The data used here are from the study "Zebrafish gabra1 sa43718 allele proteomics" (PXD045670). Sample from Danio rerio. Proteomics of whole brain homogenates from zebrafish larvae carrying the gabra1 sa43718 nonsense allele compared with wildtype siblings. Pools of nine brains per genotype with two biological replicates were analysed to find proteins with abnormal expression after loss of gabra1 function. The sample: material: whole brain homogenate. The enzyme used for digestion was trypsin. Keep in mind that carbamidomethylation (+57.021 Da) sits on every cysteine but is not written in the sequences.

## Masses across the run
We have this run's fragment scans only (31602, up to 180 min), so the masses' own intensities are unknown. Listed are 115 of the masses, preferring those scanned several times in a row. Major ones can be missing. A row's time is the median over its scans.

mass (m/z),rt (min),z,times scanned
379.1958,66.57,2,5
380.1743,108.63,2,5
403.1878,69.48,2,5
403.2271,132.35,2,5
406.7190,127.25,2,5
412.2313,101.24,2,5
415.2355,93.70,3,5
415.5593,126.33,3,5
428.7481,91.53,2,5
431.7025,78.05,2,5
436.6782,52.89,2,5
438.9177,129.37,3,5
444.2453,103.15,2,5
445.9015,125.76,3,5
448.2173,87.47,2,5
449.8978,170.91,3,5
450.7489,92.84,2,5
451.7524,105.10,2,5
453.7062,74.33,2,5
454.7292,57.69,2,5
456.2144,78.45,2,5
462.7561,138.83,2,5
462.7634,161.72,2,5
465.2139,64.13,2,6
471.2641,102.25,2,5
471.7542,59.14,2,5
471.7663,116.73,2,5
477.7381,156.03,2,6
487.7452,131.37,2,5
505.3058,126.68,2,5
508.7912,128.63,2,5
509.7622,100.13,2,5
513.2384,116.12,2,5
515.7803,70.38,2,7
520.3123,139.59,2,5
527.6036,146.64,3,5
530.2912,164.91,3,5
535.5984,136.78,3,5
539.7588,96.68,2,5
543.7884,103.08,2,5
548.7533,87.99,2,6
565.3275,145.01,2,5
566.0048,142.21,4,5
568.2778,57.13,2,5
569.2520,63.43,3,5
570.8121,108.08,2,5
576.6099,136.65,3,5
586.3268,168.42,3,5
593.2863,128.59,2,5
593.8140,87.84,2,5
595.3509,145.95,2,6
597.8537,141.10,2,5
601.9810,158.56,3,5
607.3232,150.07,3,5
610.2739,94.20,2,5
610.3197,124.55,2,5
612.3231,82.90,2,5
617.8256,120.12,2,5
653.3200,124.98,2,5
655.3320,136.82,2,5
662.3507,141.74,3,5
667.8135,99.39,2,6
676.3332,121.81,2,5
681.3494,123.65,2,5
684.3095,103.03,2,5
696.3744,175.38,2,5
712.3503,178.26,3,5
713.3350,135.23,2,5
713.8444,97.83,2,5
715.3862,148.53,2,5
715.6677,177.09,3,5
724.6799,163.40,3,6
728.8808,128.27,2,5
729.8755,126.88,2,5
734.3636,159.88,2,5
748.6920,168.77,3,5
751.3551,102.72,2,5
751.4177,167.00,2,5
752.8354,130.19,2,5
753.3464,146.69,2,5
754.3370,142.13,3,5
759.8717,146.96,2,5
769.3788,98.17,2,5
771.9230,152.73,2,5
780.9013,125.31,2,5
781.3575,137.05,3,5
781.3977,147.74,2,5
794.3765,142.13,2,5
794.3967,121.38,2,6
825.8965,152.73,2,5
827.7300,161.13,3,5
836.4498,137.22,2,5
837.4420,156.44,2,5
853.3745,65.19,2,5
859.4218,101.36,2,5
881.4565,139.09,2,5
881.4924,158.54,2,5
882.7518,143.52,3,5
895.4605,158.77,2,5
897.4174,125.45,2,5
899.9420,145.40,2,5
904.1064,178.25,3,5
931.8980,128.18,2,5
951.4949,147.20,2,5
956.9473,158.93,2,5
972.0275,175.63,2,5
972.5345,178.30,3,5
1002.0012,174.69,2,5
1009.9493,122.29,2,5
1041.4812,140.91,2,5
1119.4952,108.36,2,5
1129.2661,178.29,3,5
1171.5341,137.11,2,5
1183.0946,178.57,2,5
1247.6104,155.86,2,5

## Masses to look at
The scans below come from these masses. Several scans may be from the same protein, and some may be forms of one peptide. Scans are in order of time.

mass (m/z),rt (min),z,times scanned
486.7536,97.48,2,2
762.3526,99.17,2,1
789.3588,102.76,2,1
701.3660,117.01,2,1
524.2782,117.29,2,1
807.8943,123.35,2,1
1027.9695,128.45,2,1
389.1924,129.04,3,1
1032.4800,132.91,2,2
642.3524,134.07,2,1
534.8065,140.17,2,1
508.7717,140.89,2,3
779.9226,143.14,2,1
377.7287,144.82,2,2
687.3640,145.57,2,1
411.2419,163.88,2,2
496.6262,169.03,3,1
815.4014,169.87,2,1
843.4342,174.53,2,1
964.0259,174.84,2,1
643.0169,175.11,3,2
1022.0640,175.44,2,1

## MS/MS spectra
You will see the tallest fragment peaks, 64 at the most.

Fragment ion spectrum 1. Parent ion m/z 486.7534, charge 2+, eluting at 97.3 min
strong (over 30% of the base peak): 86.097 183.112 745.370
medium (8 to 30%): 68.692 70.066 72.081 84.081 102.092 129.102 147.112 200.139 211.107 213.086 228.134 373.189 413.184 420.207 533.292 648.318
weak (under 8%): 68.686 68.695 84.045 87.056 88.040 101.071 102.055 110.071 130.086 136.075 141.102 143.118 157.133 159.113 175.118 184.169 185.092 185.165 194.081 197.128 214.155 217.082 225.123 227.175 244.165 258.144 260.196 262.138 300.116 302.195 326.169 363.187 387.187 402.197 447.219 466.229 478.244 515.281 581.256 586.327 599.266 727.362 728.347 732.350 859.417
Suggested sequence: LNPDIGTDK
ID confidence: 60%
Other possibilities: LNPDLGTDK (confidence 40%)
The I/L forms fit the peaks equally well.
Peak annotations under the best match: 70.07 is immonium P | 84.08 is immonium K-NH3 | 86.10 is immonium L/I | 87.06 is immonium N | 88.04 is immonium D | 129.10 is y1-H2O | 130.09 is y1-NH3 | 147.11 is y1 | 185.09 is internal-PD-CO | 200.14 is a2 | 211.11 is b2-NH3 | 213.09 is internal-PD | 217.08 is internal-TD | 228.13 is b2 | 258.14 is y5-H2O²⁺ | 262.14 is y2 | 326.17 is internal-PDI | 363.19 is y3 | 373.19 is y7²⁺ | 387.19 is internal-DIGT | 402.20 is y4-H2O | 420.21 is y4 | 515.28 is y5-H2O | 533.29 is y5 | 599.27 is internal-PDIGTD | 648.32 is y6 | 727.36 is y7-H2O | 728.35 is y7-NH3 | 745.37 is y7 | 859.42 is y8

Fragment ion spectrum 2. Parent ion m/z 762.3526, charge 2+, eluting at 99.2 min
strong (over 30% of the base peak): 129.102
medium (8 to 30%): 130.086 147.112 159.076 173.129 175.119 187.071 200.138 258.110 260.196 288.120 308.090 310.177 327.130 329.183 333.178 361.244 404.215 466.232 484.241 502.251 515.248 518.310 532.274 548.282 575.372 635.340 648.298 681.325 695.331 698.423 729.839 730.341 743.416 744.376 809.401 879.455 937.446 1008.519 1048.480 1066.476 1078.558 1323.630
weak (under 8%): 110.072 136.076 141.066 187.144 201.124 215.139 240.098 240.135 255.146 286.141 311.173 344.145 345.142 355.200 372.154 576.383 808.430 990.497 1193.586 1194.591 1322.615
Suggested sequence: GEASIEQQDQQYK
ID confidence: 99%
Other possibilities: n/a
Peak annotations: 129.10 is y1-H2O | 130.09 is y1-NH3 | 136.08 is immonium Y | 147.11 is y1 | 159.08 is a2 | 187.07 is b2 | 240.10 is b3-H2O | 258.11 is b3 | 288.12 is internal-EAS | 310.18 is y2 | 327.13 is b4-H2O | 345.14 is b4 | 372.15 is internal-QQD | 548.28 is y4-H2O | 681.33 is y5 | 937.45 is y7 | 1048.48 is y8-H2O | 1066.48 is y8

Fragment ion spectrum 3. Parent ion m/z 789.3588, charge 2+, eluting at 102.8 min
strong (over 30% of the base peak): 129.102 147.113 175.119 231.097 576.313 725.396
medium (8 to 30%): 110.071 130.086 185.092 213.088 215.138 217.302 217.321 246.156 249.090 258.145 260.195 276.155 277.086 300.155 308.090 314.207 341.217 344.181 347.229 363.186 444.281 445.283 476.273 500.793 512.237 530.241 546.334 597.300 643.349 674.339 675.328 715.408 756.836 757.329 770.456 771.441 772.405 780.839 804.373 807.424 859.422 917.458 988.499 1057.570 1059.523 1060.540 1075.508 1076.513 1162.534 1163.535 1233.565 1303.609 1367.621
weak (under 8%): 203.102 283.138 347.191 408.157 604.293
Suggested sequence: M[Oxidation]ENQAALEAQEAEK
ID confidence: 99%
Other possibilities: n/a
Peak annotations: 129.10 is y1-H2O | 130.09 is y1-NH3 | 147.11 is y1 | 213.09 is b2-CH4SO | 249.09 is a2 | 258.15 is y2-H2O | 276.16 is y2 | 277.09 is b2 | 347.19 is y3 | 604.29 is y5 | 675.33 is y6 | 780.84 is prec-NH3²⁺ | 804.37 is y7 | 917.46 is y8 | 988.50 is y9 | 1059.52 is y10

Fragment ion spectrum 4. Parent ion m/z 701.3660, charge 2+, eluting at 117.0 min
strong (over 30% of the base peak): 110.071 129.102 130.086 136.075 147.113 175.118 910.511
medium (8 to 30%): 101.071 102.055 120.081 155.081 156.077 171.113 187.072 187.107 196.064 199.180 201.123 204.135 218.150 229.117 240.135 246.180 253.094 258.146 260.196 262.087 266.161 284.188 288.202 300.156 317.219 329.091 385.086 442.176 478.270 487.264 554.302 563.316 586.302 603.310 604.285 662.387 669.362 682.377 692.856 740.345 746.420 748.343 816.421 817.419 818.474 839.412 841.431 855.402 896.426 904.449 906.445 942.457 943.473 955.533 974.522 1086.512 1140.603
Suggested sequence: LDAM[Oxidation]HGVVGPYVK
ID confidence: 99%
Other possibilities: n/a
Peak annotations: 110.07 is immonium H | 129.10 is y1-H2O | 130.09 is y1-NH3 | 136.08 is immonium Y | 147.11 is y1 | 201.12 is a2 | 229.12 is b2 | 246.18 is y2 | 300.16 is b3 | 478.27 is y9²⁺ | 563.32 is y5 | 662.39 is y6 | 669.36 is prec-CH4SO²⁺ | 818.47 is y8 | 839.41 is b8 | 896.43 is b9 | 955.53 is y9

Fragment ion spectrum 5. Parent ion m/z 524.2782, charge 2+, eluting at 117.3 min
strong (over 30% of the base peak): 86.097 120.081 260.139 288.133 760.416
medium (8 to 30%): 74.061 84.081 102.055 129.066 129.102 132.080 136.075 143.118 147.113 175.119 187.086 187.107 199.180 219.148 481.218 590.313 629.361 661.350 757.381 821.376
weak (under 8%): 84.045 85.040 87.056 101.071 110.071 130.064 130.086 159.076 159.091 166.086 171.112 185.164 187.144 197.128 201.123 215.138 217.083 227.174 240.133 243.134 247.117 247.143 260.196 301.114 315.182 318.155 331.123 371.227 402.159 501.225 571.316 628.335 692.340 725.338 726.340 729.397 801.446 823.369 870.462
Suggested sequence: TWVASNEIK
ID confidence: 85%
Other possibilities: n/a
Peak annotations: 74.06 is a1 | 84.05 is immonium E-H2O | 84.08 is immonium K-NH3 | 86.10 is immonium L/I | 87.06 is immonium N | 102.06 is immonium E | 129.10 is y1-H2O | 130.09 is y1-NH3 | 147.11 is y1 | 159.09 is immonium W | 260.14 is a2 | 260.20 is y2 | 288.13 is b2 | 331.12 is internal-SNE | 371.23 is y3-H2O | 402.16 is internal-ASNE | 590.31 is y5 | 661.35 is y6 | 760.42 is y7

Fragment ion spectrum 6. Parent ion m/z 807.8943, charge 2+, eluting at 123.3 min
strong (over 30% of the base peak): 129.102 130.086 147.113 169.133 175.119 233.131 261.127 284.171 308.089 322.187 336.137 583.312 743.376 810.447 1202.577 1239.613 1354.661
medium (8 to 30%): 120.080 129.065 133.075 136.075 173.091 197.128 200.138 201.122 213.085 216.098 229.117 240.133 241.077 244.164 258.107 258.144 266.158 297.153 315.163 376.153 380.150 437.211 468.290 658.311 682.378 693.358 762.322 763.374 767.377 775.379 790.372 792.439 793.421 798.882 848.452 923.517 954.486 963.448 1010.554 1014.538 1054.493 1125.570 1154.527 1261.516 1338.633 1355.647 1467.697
Suggested sequence: M[Oxidation]LDNDSIQVDAIHK
ID confidence: 99%
Other possibilities: n/a
Peak annotations: 129.10 is y1-H2O | 130.09 is y1-NH3 | 147.11 is y1 | 197.13 is b2-CH4SO | 233.13 is a2 | 261.13 is b2 | 266.16 is y2-H2O | 284.17 is y2 | 322.19 is internal-AIH | 376.15 is b3 | 437.21 is internal-DAIH | 468.29 is y4 | 583.31 is y5 | 682.38 is y6 | 792.44 is y7-H2O | 793.42 is y7-NH3 | 798.88 is prec-H2O²⁺ | 810.45 is y7 | 923.52 is y8 | 1010.55 is y9 | 1125.57 is y10 | 1154.53 is b11-CH4SO | 1239.61 is y11 | 1354.66 is y12

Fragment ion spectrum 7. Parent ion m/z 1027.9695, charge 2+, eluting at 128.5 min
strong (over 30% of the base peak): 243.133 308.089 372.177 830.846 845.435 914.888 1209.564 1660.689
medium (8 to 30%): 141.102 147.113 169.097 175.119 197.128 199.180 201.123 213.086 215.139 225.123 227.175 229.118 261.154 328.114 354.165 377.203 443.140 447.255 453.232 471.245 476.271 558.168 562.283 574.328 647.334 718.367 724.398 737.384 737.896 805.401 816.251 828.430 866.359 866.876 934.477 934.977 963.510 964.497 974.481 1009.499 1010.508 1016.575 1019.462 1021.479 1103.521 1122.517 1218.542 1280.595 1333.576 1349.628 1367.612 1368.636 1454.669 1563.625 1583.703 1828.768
Suggested sequence: IIPAPDDDDEEPSGQVTEK
ID confidence: 99%
Other possibilities: n/a
Peak annotations: 147.11 is y1 | 199.18 is a2 | 227.18 is b2 | 328.11 is internal-PDD | 377.20 is y3 | 443.14 is internal-PDDD | 476.27 is y4 | 558.17 is internal-PDDDD | 830.85 is y15²⁺ | 845.44 is y8 | 866.36 is y16²⁺ | 914.89 is y17²⁺ | 974.48 is y9 | 1019.46 is prec-NH3²⁺ | 1103.52 is y10 | 1218.54 is y11 | 1333.58 is y12 | 1563.63 is y14 | 1660.69 is y15 | 1828.77 is y17
Likely co-fragmented peptide: ELEVESSASTSESAAESVNK [z=2] - 243.13 is b2 | 261.15 is y2 | 372.18 is b3 | 447.26 is y4 | 471.25 is b4 | 647.33 is y6 | 718.37 is y7 | 805.40 is y8 | 1021.48 is y10 | 1209.56 is y12 | 1280.60 is y13 | 1583.70 is y16

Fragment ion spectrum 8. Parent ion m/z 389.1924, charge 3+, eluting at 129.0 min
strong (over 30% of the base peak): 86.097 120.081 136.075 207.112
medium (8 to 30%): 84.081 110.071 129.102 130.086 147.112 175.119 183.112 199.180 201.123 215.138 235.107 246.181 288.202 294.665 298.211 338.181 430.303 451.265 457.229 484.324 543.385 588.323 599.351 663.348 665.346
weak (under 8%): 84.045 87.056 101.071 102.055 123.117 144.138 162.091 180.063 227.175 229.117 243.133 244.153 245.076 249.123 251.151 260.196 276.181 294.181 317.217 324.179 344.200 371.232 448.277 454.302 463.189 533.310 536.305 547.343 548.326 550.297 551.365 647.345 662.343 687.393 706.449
Suggested sequence: SFEDVHLYR
ID confidence: 99%
Other possibilities: n/a
Peak annotations: 84.05 is immonium E-H2O | 86.10 is immonium L/I | 102.06 is immonium E | 110.07 is immonium H | 120.08 is immonium F | 136.08 is immonium Y | 175.12 is y1 | 207.11 is a2 | 235.11 is b2 | 245.08 is internal-ED | 251.15 is internal-HL | 294.67 is y4²⁺ | 338.18 is y2 | 344.20 is y5²⁺ | 451.27 is y3 | 457.23 is y7-H2O²⁺ | 588.32 is y4 | 687.39 is y5

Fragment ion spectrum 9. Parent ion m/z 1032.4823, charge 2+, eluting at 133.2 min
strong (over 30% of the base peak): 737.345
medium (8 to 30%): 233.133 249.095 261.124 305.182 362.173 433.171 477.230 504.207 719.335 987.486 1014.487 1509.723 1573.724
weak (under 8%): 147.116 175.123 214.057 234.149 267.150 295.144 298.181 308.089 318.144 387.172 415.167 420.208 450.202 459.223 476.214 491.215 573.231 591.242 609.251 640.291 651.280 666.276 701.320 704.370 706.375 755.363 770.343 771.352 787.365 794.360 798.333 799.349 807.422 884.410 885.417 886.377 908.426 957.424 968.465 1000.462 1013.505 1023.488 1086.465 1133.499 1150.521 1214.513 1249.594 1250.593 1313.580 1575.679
Suggested sequence: VLGRDCNETSFFFDAASK
ID confidence: 90%
Other possibilities: n/a
Peak annotations: 147.12 is y1 | 234.15 is y2 | 305.18 is y3 | 640.29 is b11²⁺ | 787.37 is b13²⁺ | 1023.49 is prec-H2O²⁺ | 1249.59 is y11 | 1250.59 is y11 iso1 | 1573.72 is b13

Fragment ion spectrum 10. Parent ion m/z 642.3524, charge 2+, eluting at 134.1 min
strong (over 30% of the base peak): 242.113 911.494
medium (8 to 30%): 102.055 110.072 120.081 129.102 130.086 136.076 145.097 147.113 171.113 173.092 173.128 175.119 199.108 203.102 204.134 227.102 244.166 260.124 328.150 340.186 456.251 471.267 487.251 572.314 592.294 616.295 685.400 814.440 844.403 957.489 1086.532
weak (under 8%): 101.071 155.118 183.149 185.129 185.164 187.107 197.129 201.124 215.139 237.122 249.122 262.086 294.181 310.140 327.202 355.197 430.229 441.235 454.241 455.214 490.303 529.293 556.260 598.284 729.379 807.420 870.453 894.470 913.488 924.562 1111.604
Suggested sequence: TASLPELTPAQR
ID confidence: 99%
Other possibilities: n/a
Peak annotations: 101.07 is immonium Q | 102.06 is immonium E | 145.10 is a2 | 173.09 is b2 | 173.13 is internal-SL-CO | 175.12 is y1 | 197.13 is internal-LT-H2O | 201.12 is internal-SL | 215.14 is internal-LT | 227.10 is internal-PE | 242.11 is b3-H2O | 260.12 is b3 | 340.19 is internal-LPE | 355.20 is b4-H2O | 454.24 is y4-NH3 | 456.25 is y8²⁺ | 471.27 is y4 | 572.31 is y5 | 685.40 is y6 | 814.44 is y7 | 894.47 is y8-NH3 | 911.49 is y8 | 1111.60 is y10
Likely co-fragmented peptide: TPELDIEGPEGK [z=2] - 147.11 is y1 | 199.11 is b2 | 204.13 is y2 | 328.15 is b3 | 430.23 is y4 | 441.24 is b4 | 487.25 is y5 | 556.26 is b5 | 616.30 is y6 | 729.38 is y7 | 844.40 is y8 | 957.49 is y9 | 1086.53 is y10

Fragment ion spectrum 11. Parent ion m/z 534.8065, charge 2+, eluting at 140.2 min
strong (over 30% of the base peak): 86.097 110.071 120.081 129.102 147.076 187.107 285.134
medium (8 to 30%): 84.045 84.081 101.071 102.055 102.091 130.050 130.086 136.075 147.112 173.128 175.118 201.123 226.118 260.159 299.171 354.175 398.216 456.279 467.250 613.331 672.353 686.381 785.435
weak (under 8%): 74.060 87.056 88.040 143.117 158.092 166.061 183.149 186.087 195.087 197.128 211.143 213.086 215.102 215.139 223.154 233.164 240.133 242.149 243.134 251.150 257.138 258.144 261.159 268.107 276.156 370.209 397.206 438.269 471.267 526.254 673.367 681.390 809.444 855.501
Suggested sequence: DVKLPQQLQ
ID confidence: 98%
Other possibilities: n/a
Peak annotations: 84.05 is immonium Q-NH3 | 84.08 is immonium K-NH3 | 86.10 is immonium L/I | 88.04 is a1 | 101.07 is immonium Q | 130.05 is y1-NH3 | 147.08 is y1 | 187.11 is a2 | 215.10 is b2 | 242.15 is y2-H2O | 243.13 is y2-NH3 | 260.16 is y2 | 354.18 is internal-PQQ | 370.21 is y3-H2O | 438.27 is b4-H2O | 456.28 is b4 | 613.33 is y5 | 681.39 is b6 | 809.44 is b7

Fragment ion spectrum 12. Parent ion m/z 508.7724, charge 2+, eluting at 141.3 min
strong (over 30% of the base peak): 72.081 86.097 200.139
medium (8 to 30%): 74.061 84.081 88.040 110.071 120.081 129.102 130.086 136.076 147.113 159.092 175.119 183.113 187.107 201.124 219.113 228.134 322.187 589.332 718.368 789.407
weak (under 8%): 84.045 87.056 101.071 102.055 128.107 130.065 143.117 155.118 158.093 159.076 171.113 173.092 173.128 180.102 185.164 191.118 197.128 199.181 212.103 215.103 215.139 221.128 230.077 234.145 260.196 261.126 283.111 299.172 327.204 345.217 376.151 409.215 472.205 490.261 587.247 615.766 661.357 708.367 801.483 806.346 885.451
Suggested sequence: NLAEVLSDR
ID confidence: 99%
Other possibilities: n/a
Peak annotations: 72.08 is immonium V | 84.05 is immonium E-H2O | 86.10 is immonium L/I | 87.06 is a1 | 88.04 is immonium D | 102.06 is immonium E | 158.09 is y1-NH3 | 173.13 is internal-LS-CO | 175.12 is y1 | 183.11 is internal-LS-H2O | 200.14 is a2 | 201.12 is internal-LS | 228.13 is b2 | 299.17 is b3 | 490.26 is y4 | 589.33 is y5 | 718.37 is y6 | 789.41 is y7

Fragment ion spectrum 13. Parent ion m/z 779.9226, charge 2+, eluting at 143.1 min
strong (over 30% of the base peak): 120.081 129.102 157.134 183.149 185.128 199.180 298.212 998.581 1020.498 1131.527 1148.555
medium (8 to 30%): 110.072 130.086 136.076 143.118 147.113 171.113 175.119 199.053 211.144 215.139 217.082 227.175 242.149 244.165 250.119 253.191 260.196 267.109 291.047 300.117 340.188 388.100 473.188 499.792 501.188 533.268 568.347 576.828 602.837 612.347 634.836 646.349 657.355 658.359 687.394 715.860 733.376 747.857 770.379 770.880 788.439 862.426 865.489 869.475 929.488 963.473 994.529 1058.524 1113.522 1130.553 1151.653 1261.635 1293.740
Suggested sequence: ALLIQGTESLNNASK
ID confidence: 99%
Other possibilities: n/a
Peak annotations: 129.10 is y1-H2O | 130.09 is y1-NH3 | 147.11 is y1 | 157.13 is a2 | 185.13 is b2 | 298.21 is b3 | 533.27 is y5 | 646.35 is y6 | 733.38 is y7 | 862.43 is y8 | 963.47 is y9 | 1020.50 is y10 | 1130.55 is y11-H2O | 1131.53 is y11-NH3 | 1148.56 is y11 | 1261.64 is y12

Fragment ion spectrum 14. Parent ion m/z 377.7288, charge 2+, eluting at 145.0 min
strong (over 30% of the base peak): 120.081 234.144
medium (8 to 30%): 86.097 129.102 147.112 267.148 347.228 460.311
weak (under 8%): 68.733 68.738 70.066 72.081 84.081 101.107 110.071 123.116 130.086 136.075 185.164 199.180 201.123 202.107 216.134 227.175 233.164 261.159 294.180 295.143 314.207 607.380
Suggested sequence: unassigned

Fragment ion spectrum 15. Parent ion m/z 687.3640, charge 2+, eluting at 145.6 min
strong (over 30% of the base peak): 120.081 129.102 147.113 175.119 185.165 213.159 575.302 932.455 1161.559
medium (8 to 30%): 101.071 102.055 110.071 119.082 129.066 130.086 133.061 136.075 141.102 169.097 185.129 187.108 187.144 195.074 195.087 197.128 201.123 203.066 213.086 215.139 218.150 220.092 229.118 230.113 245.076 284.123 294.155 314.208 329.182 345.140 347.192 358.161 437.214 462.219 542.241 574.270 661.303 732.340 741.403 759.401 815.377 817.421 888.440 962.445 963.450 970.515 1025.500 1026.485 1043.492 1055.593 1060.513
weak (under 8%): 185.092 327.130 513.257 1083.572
Suggested sequence: VLTQDELLDEAK
ID confidence: 99%
Other possibilities: n/a
Peak annotations: 101.07 is immonium Q | 102.06 is immonium E | 129.10 is y1-H2O | 130.09 is y1-NH3 | 147.11 is y1 | 185.17 is a2 | 187.14 is internal-LT-CO | 197.13 is internal-LT-H2O | 201.12 is y2-NH3 | 213.16 is b2 | 215.14 is internal-LT | 218.15 is y2 | 229.12 is internal-LD | 230.11 is internal-TQ | 245.08 is internal-DE | 314.21 is b3 | 327.13 is internal-TQD-H2O | 329.18 is y3-H2O | 345.14 is internal-TQD | 347.19 is y3 | 358.16 is internal-DEL | 462.22 is y4 | 575.30 is y5 | 817.42 is y7 | 932.46 is y8 | 1043.49 is y9-NH3 | 1060.51 is y9 | 1161.56 is y10

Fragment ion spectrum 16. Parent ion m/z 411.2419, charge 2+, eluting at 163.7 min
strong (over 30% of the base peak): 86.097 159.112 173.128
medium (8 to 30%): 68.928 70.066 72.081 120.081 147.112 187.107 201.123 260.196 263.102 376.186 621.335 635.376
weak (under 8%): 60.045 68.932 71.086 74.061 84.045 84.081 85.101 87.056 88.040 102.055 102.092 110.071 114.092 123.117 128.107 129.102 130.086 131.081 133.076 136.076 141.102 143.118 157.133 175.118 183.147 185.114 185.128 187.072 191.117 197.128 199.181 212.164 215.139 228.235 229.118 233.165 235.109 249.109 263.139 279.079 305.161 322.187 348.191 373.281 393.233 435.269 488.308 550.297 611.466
Suggested sequence: SVFDLIK
ID confidence: 99%
Other possibilities: n/a
Peak annotations: 60.05 is a1 | 72.08 is immonium V | 84.08 is immonium K-NH3 | 86.10 is immonium L/I | 88.04 is immonium D | 120.08 is immonium F | 129.10 is y1-H2O | 130.09 is y1-NH3 | 147.11 is y1 | 159.11 is a2 | 187.11 is b2 | 201.12 is internal-DL-CO | 229.12 is internal-DL | 235.11 is internal-FD-CO | 260.20 is y2 | 263.10 is internal-FD | 373.28 is y3 | 376.19 is internal-FDL | 488.31 is y4 | 635.38 is y5

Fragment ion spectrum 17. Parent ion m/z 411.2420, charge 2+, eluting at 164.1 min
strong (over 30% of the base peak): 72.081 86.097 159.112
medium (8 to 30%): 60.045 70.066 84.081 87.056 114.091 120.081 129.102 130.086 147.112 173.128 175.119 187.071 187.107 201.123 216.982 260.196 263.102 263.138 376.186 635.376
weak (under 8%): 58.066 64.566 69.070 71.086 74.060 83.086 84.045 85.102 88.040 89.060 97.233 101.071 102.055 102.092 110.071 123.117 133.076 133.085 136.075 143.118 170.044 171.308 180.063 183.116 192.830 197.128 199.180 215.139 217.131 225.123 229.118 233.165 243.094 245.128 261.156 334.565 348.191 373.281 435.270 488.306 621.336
Same precursor as scan 16 and at about the same time. Shared peaks include that scan's b2, y1, y2, y3, y4 and y5.
Suggested sequence: SVFDLIK
ID confidence: 99%
Other possibilities: n/a
Peak annotations: 60.05 is a1 | 72.08 is immonium V | 84.08 is immonium K-NH3 | 86.10 is immonium L/I | 88.04 is immonium D | 120.08 is immonium F | 129.10 is y1-H2O | 130.09 is y1-NH3 | 147.11 is y1 | 159.11 is a2 | 187.11 is b2 | 201.12 is internal-DL-CO | 229.12 is internal-DL | 260.20 is y2 | 263.10 is internal-FD | 373.28 is y3 | 376.19 is internal-FDL | 488.31 is y4 | 635.38 is y5

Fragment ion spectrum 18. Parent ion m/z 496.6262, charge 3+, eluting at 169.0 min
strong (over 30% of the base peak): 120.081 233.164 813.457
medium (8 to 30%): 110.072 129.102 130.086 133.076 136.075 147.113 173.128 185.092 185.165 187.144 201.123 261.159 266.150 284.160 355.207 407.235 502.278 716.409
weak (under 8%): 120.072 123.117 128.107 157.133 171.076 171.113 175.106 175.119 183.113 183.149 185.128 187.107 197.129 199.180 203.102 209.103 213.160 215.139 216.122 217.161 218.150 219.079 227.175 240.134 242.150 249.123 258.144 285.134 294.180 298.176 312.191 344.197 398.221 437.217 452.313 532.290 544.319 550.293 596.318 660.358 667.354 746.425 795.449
Suggested sequence: FLVTTLPTIFHAK
ID confidence: 99%
Other possibilities: n/a
Peak annotations: 110.07 is immonium H | 120.08 is immonium F | 129.10 is y1-H2O | 130.09 is y1-NH3 | 147.11 is y1 | 175.11 is internal-TT-CO | 185.09 is internal-TT-H2O | 185.17 is internal-LV-CO | 187.14 is internal-TL-CO | 197.13 is internal-TL-H2O | 201.12 is y2-NH3 | 203.10 is internal-TT | 209.10 is internal-HA | 213.16 is internal-LV | 215.14 is internal-TL | 218.15 is y2 | 233.16 is a2 | 261.16 is b2 | 285.13 is internal-FH | 294.18 is internal-TLP-H2O | 312.19 is internal-TLP | 355.21 is y3 | 398.22 is internal-IFH | 407.24 is y7²⁺ | 502.28 is y4 | 544.32 is b5-H2O | 596.32 is internal-PTIFH | 667.35 is internal-PTIFHA | 716.41 is y6 | 795.45 is y7-H2O | 813.46 is y7

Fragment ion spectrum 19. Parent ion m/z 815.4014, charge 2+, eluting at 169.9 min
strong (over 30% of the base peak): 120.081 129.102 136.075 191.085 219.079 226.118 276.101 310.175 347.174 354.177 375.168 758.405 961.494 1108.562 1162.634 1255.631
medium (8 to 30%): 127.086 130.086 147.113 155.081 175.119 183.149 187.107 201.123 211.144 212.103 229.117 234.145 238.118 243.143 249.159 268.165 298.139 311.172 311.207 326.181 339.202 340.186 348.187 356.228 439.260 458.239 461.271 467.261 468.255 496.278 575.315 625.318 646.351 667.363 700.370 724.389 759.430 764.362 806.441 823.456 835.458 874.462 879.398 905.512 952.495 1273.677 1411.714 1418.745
Suggested sequence: M[Oxidation]AGVFFSDLANLNSK
ID confidence: 99%
Other possibilities: n/a
Peak annotations: 120.08 is immonium F | 129.10 is y1-H2O | 130.09 is y1-NH3 | 147.11 is y1 | 155.08 is b2-CH4SO | 191.09 is a2 | 212.10 is b3-CH4SO | 219.08 is b2 | 234.15 is y2 | 276.10 is b3 | 311.17 is b4-CH4SO | 347.17 is a4 | 348.19 is y3 | 375.17 is b4 | 458.24 is b5-CH4SO | 461.27 is y4 | 575.32 is y5 | 646.35 is y6 | 759.43 is y7 | 874.46 is y8 | 961.49 is y9 | 1108.56 is y10 | 1255.63 is y11 | 1411.71 is y13
Likely co-fragmented peptide: LPGAQPLEVVESVYK [z=2] - 211.14 is b2 | 268.17 is b3 | 310.18 is y2 | 339.20 is b4 | 467.26 is b5 | 496.28 is y4 | 625.32 is y5 | 724.39 is y6 | 806.44 is b8 | 823.46 is y7 | 905.51 is b9 | 952.50 is y8 | 1162.63 is y10 | 1418.75 is y13

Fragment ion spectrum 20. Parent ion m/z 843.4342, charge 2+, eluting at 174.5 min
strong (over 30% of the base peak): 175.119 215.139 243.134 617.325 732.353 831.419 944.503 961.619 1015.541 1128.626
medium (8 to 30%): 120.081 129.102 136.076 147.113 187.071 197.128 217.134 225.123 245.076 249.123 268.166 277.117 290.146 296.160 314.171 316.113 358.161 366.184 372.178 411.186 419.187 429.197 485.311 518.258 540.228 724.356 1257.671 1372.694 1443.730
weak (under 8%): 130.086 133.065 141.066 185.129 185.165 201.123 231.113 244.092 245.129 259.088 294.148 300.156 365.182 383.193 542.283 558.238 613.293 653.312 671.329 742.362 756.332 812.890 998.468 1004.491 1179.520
Suggested sequence: ELADELALVDVVEDR
ID confidence: 99%
Other possibilities: n/a
Peak annotations: 175.12 is y1 | 185.13 is internal-LA | 187.07 is internal-AD | 215.14 is a2 | 225.12 is b2-H2O | 243.13 is b2 | 245.08 is internal-DE | 290.15 is y2 | 296.16 is b3-H2O | 300.16 is internal-LAD | 314.17 is b3 | 316.11 is internal-ADE | 358.16 is internal-DEL | 411.19 is b4-H2O | 419.19 is y3 | 429.20 is b4 | 518.26 is y4 | 540.23 is b5-H2O | 558.24 is b5 | 617.33 is y5 | 653.31 is b6-H2O | 671.33 is b6 | 724.36 is b7-H2O | 732.35 is y6 | 742.36 is b7 | 831.42 is y7 | 944.50 is y8 | 1015.54 is y9 | 1128.63 is y10 | 1257.67 is y11 | 1372.69 is y12 | 1443.73 is y13

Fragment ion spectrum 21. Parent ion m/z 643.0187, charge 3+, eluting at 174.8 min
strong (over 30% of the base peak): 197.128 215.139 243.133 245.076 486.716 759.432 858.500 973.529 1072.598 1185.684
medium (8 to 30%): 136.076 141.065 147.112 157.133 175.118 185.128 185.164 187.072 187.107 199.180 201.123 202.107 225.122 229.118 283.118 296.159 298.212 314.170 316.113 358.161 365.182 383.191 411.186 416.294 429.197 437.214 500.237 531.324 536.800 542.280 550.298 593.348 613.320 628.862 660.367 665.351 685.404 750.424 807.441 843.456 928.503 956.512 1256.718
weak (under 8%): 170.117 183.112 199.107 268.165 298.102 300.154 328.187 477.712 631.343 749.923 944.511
Compared with scan 20, this peptide measures about 241.18 Da heavier. Shared peaks include scan 20's b2, b3 and b4. Shifted by that mass: scan 20's y1 to 416.29 (y3 here), y2 to 531.32 (y4 here), y3 to 660.37 (y5 here), y4 to 759.43 (y6 here), y5 to 858.50 (y7 here).
Suggested sequence: ELADELALVDVVEDRLK
ID confidence: 99%
Other possibilities: n/a
Peak annotations: 147.11 is y1 | 157.13 is internal-LA-CO | 185.13 is internal-LA | 187.07 is internal-AD | 201.12 is internal-VE-CO | 215.14 is a2 | 225.12 is b2-H2O | 229.12 is internal-VE | 243.13 is b2 | 245.08 is internal-DE | 296.16 is b3-H2O | 298.10 is internal-ADE-H2O | 298.21 is internal-LAL | 300.15 is internal-LAD | 314.17 is b3 | 316.11 is internal-ADE | 328.19 is internal-LVD | 358.16 is internal-DEL | 411.19 is b4-H2O | 416.29 is y3 | 429.20 is b4 | 531.32 is y4 | 536.80 is y9²⁺ | 593.35 is y10²⁺ | 628.86 is y11²⁺ | 660.37 is y5 | 685.40 is y12²⁺ | 749.92 is y13²⁺ | 750.42 is y13²⁺ iso1 | 759.43 is y6 | 807.44 is y14²⁺ | 858.50 is y7 | 956.51 is y8-NH3 | 973.53 is y8 | 1072.60 is y9 | 1185.68 is y10 | 1256.72 is y11

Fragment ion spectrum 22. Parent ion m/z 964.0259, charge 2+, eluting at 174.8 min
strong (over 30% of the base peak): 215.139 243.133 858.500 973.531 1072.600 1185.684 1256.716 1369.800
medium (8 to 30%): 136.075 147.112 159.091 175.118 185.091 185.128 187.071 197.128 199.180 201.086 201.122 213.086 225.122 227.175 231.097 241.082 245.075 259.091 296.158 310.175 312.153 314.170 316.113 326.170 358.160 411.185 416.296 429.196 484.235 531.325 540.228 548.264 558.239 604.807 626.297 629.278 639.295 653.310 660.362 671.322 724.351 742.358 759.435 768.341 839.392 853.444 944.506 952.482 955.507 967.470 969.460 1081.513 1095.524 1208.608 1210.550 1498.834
Same neutral mass as scan 21, at another charge and at about the same time. Recurring here: that scan's y4, y5, y6, y7, y8, y9, y10 and y11.
Suggested sequence: ELADELALVDVVEDRLK
ID confidence: 99%
Other possibilities: n/a
Peak annotations: 147.11 is y1 | 187.07 is internal-AD | 215.14 is a2 | 225.12 is b2-H2O | 243.13 is b2 | 245.08 is internal-DE | 296.16 is b3-H2O | 314.17 is b3 | 316.11 is internal-ADE | 358.16 is internal-DEL | 411.19 is b4-H2O | 416.30 is y3 | 429.20 is b4 | 531.33 is y4 | 540.23 is b5-H2O | 558.24 is b5 | 653.31 is b6-H2O | 660.36 is y5 | 671.32 is b6 | 724.35 is b7-H2O | 742.36 is b7 | 759.44 is y6 | 858.50 is y7 | 955.51 is prec-NH3²⁺ | 973.53 is y8 | 1072.60 is y9 | 1185.68 is y10 | 1256.72 is y11 | 1369.80 is y12 | 1498.83 is y13
Likely co-fragmented peptide: LAM[Oxidation]AHADLQQLLETEEELAEAEEYK [z=3] - 185.13 is b2 | 310.18 is y2 | 639.30 is y5 | 768.34 is y6 | 1095.52 is b10 | 1208.61 is b11 | 1210.55 is y10

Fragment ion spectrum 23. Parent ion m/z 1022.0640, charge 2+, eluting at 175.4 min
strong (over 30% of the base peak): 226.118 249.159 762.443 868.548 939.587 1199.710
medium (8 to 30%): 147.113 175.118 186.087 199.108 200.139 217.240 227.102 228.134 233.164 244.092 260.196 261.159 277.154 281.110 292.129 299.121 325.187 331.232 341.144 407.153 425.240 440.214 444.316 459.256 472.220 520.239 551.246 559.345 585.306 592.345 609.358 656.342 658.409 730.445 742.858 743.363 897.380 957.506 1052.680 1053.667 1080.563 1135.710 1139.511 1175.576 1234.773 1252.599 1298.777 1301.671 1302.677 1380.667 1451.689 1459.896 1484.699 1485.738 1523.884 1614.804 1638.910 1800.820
Suggested sequence: IYQDPQVM[Oxidation]LAPLVDIALK
ID confidence: 99%
Other possibilities: n/a
Peak annotations: 147.11 is y1 | 200.14 is internal-QV-CO | 226.12 is internal-PQ | 228.13 is internal-QV | 244.09 is internal-QD | 249.16 is a2 | 260.20 is y2 | 277.15 is b2 | 292.13 is internal-YQ | 325.19 is internal-PQV | 331.23 is y3 | 341.14 is internal-QDP | 407.15 is internal-YQD | 425.24 is internal-PLVD | 440.21 is internal-DPQV | 444.32 is y4 | 472.22 is internal-PQVM[Oxidation] | 520.24 is b4 | 559.35 is y5 | 585.31 is internal-PQVM[Oxidation]L | 609.36 is internal-PLVDIA | 656.34 is internal-PQVM[Oxidation]LA | 658.41 is y6 | 730.45 is y14-CH4SO²⁺ | 762.44 is y14²⁺ | 868.55 is y8 | 939.59 is y9 | 1052.68 is y10 | 1135.71 is y11-CH4SO | 1175.58 is b10 | 1199.71 is y11 | 1234.77 is y12-CH4SO | 1298.78 is y12 | 1523.88 is y14 | 1638.91 is y15

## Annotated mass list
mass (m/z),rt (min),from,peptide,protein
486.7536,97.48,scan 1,LNPDIGTDK (I or L uncertain),ldhba (or a close relative)
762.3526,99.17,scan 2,GEASIEQQDQQYK,si:dkey-208m12.2
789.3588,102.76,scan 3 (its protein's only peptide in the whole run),M[Oxidation]ENQAALEAQEAEK,arfgef2 (rests on one peptide)
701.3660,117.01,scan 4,LDAM[Oxidation]HGVVGPYVK,pgm1
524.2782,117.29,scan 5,TWVASNEIK,cnot3a
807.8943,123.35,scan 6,M[Oxidation]LDNDSIQVDAIHK,cnot3a
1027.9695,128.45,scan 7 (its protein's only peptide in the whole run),IIPAPDDDDEEPSGQVTEK,mgarpa (rests on one peptide)
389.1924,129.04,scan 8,SFEDVHLYR,GTPase KRas isoform X1 (A0AC58IHA8)
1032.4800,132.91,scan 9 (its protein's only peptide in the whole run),VLGRDCNETSFFFDAASK,epb41l4a (rests on one peptide)
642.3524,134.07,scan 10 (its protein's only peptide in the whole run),TASLPELTPAQR,cops7a (rests on one peptide)
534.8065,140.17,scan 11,DVKLPQQLQ,stoml3b
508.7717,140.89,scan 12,NLAEVLSDR,stoml3b
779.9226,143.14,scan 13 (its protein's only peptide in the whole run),ALLIQGTESLNNASK,vti1b (rests on one peptide)
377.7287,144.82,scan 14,not assigned,-
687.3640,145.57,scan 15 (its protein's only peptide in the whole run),VLTQDELLDEAK,vps72a (rests on one peptide)
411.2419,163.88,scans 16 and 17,SVFDLIK,si:dkey-208m12.2
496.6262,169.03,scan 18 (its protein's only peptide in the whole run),FLVTTLPTIFHAK,tmx4 (rests on one peptide)
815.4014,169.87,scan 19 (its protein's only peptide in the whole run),M[Oxidation]AGVFFSDLANLNSK,wu:fi32a11 (rests on one peptide)
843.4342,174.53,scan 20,ELADELALVDVVEDR,ldhba
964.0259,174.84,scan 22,ELADELALVDVVEDRLK,ldhba
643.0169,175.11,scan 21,ELADELALVDVVEDRLK,ldhba
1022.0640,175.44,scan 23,IYQDPQVM[Oxidation]LAPLVDIALK,pgm1

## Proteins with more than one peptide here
- Scans 1, 20, 21 and 22: 3 peptides of L-lactate dehydrogenase B-A chain (ldhba, Q9PVK4). These scans cover residues 44-60 and 215-223 of its 334 residues. 1 of the peptides could also come from a close relative.
- Scans 2, 16 and 17: 2 peptides of CD276 antigen homolog (si:dkey-208m12.2, F1Q8R1). These scans cover residues 62-81 of its 201 residues.
- Scans 4 and 23: 2 peptides of Phosphoglucomutase-1 (pgm1, Q7SXW7). These scans cover residues 221-233 and 527-544 of its 561 residues.
- Scans 5 and 6: 2 peptides of CCR4-NOT transcription complex subunit 3 (cnot3a, F1Q4L8). These scans cover residues 64-72 and 189-202 of its 908 residues.
- Scans 11 and 12: 2 peptides of Stomatin (EPB72)-like 3b (stoml3b, A0A8M1N5I9). These scans cover residues 157-165 and 194-202 of its 280 residues.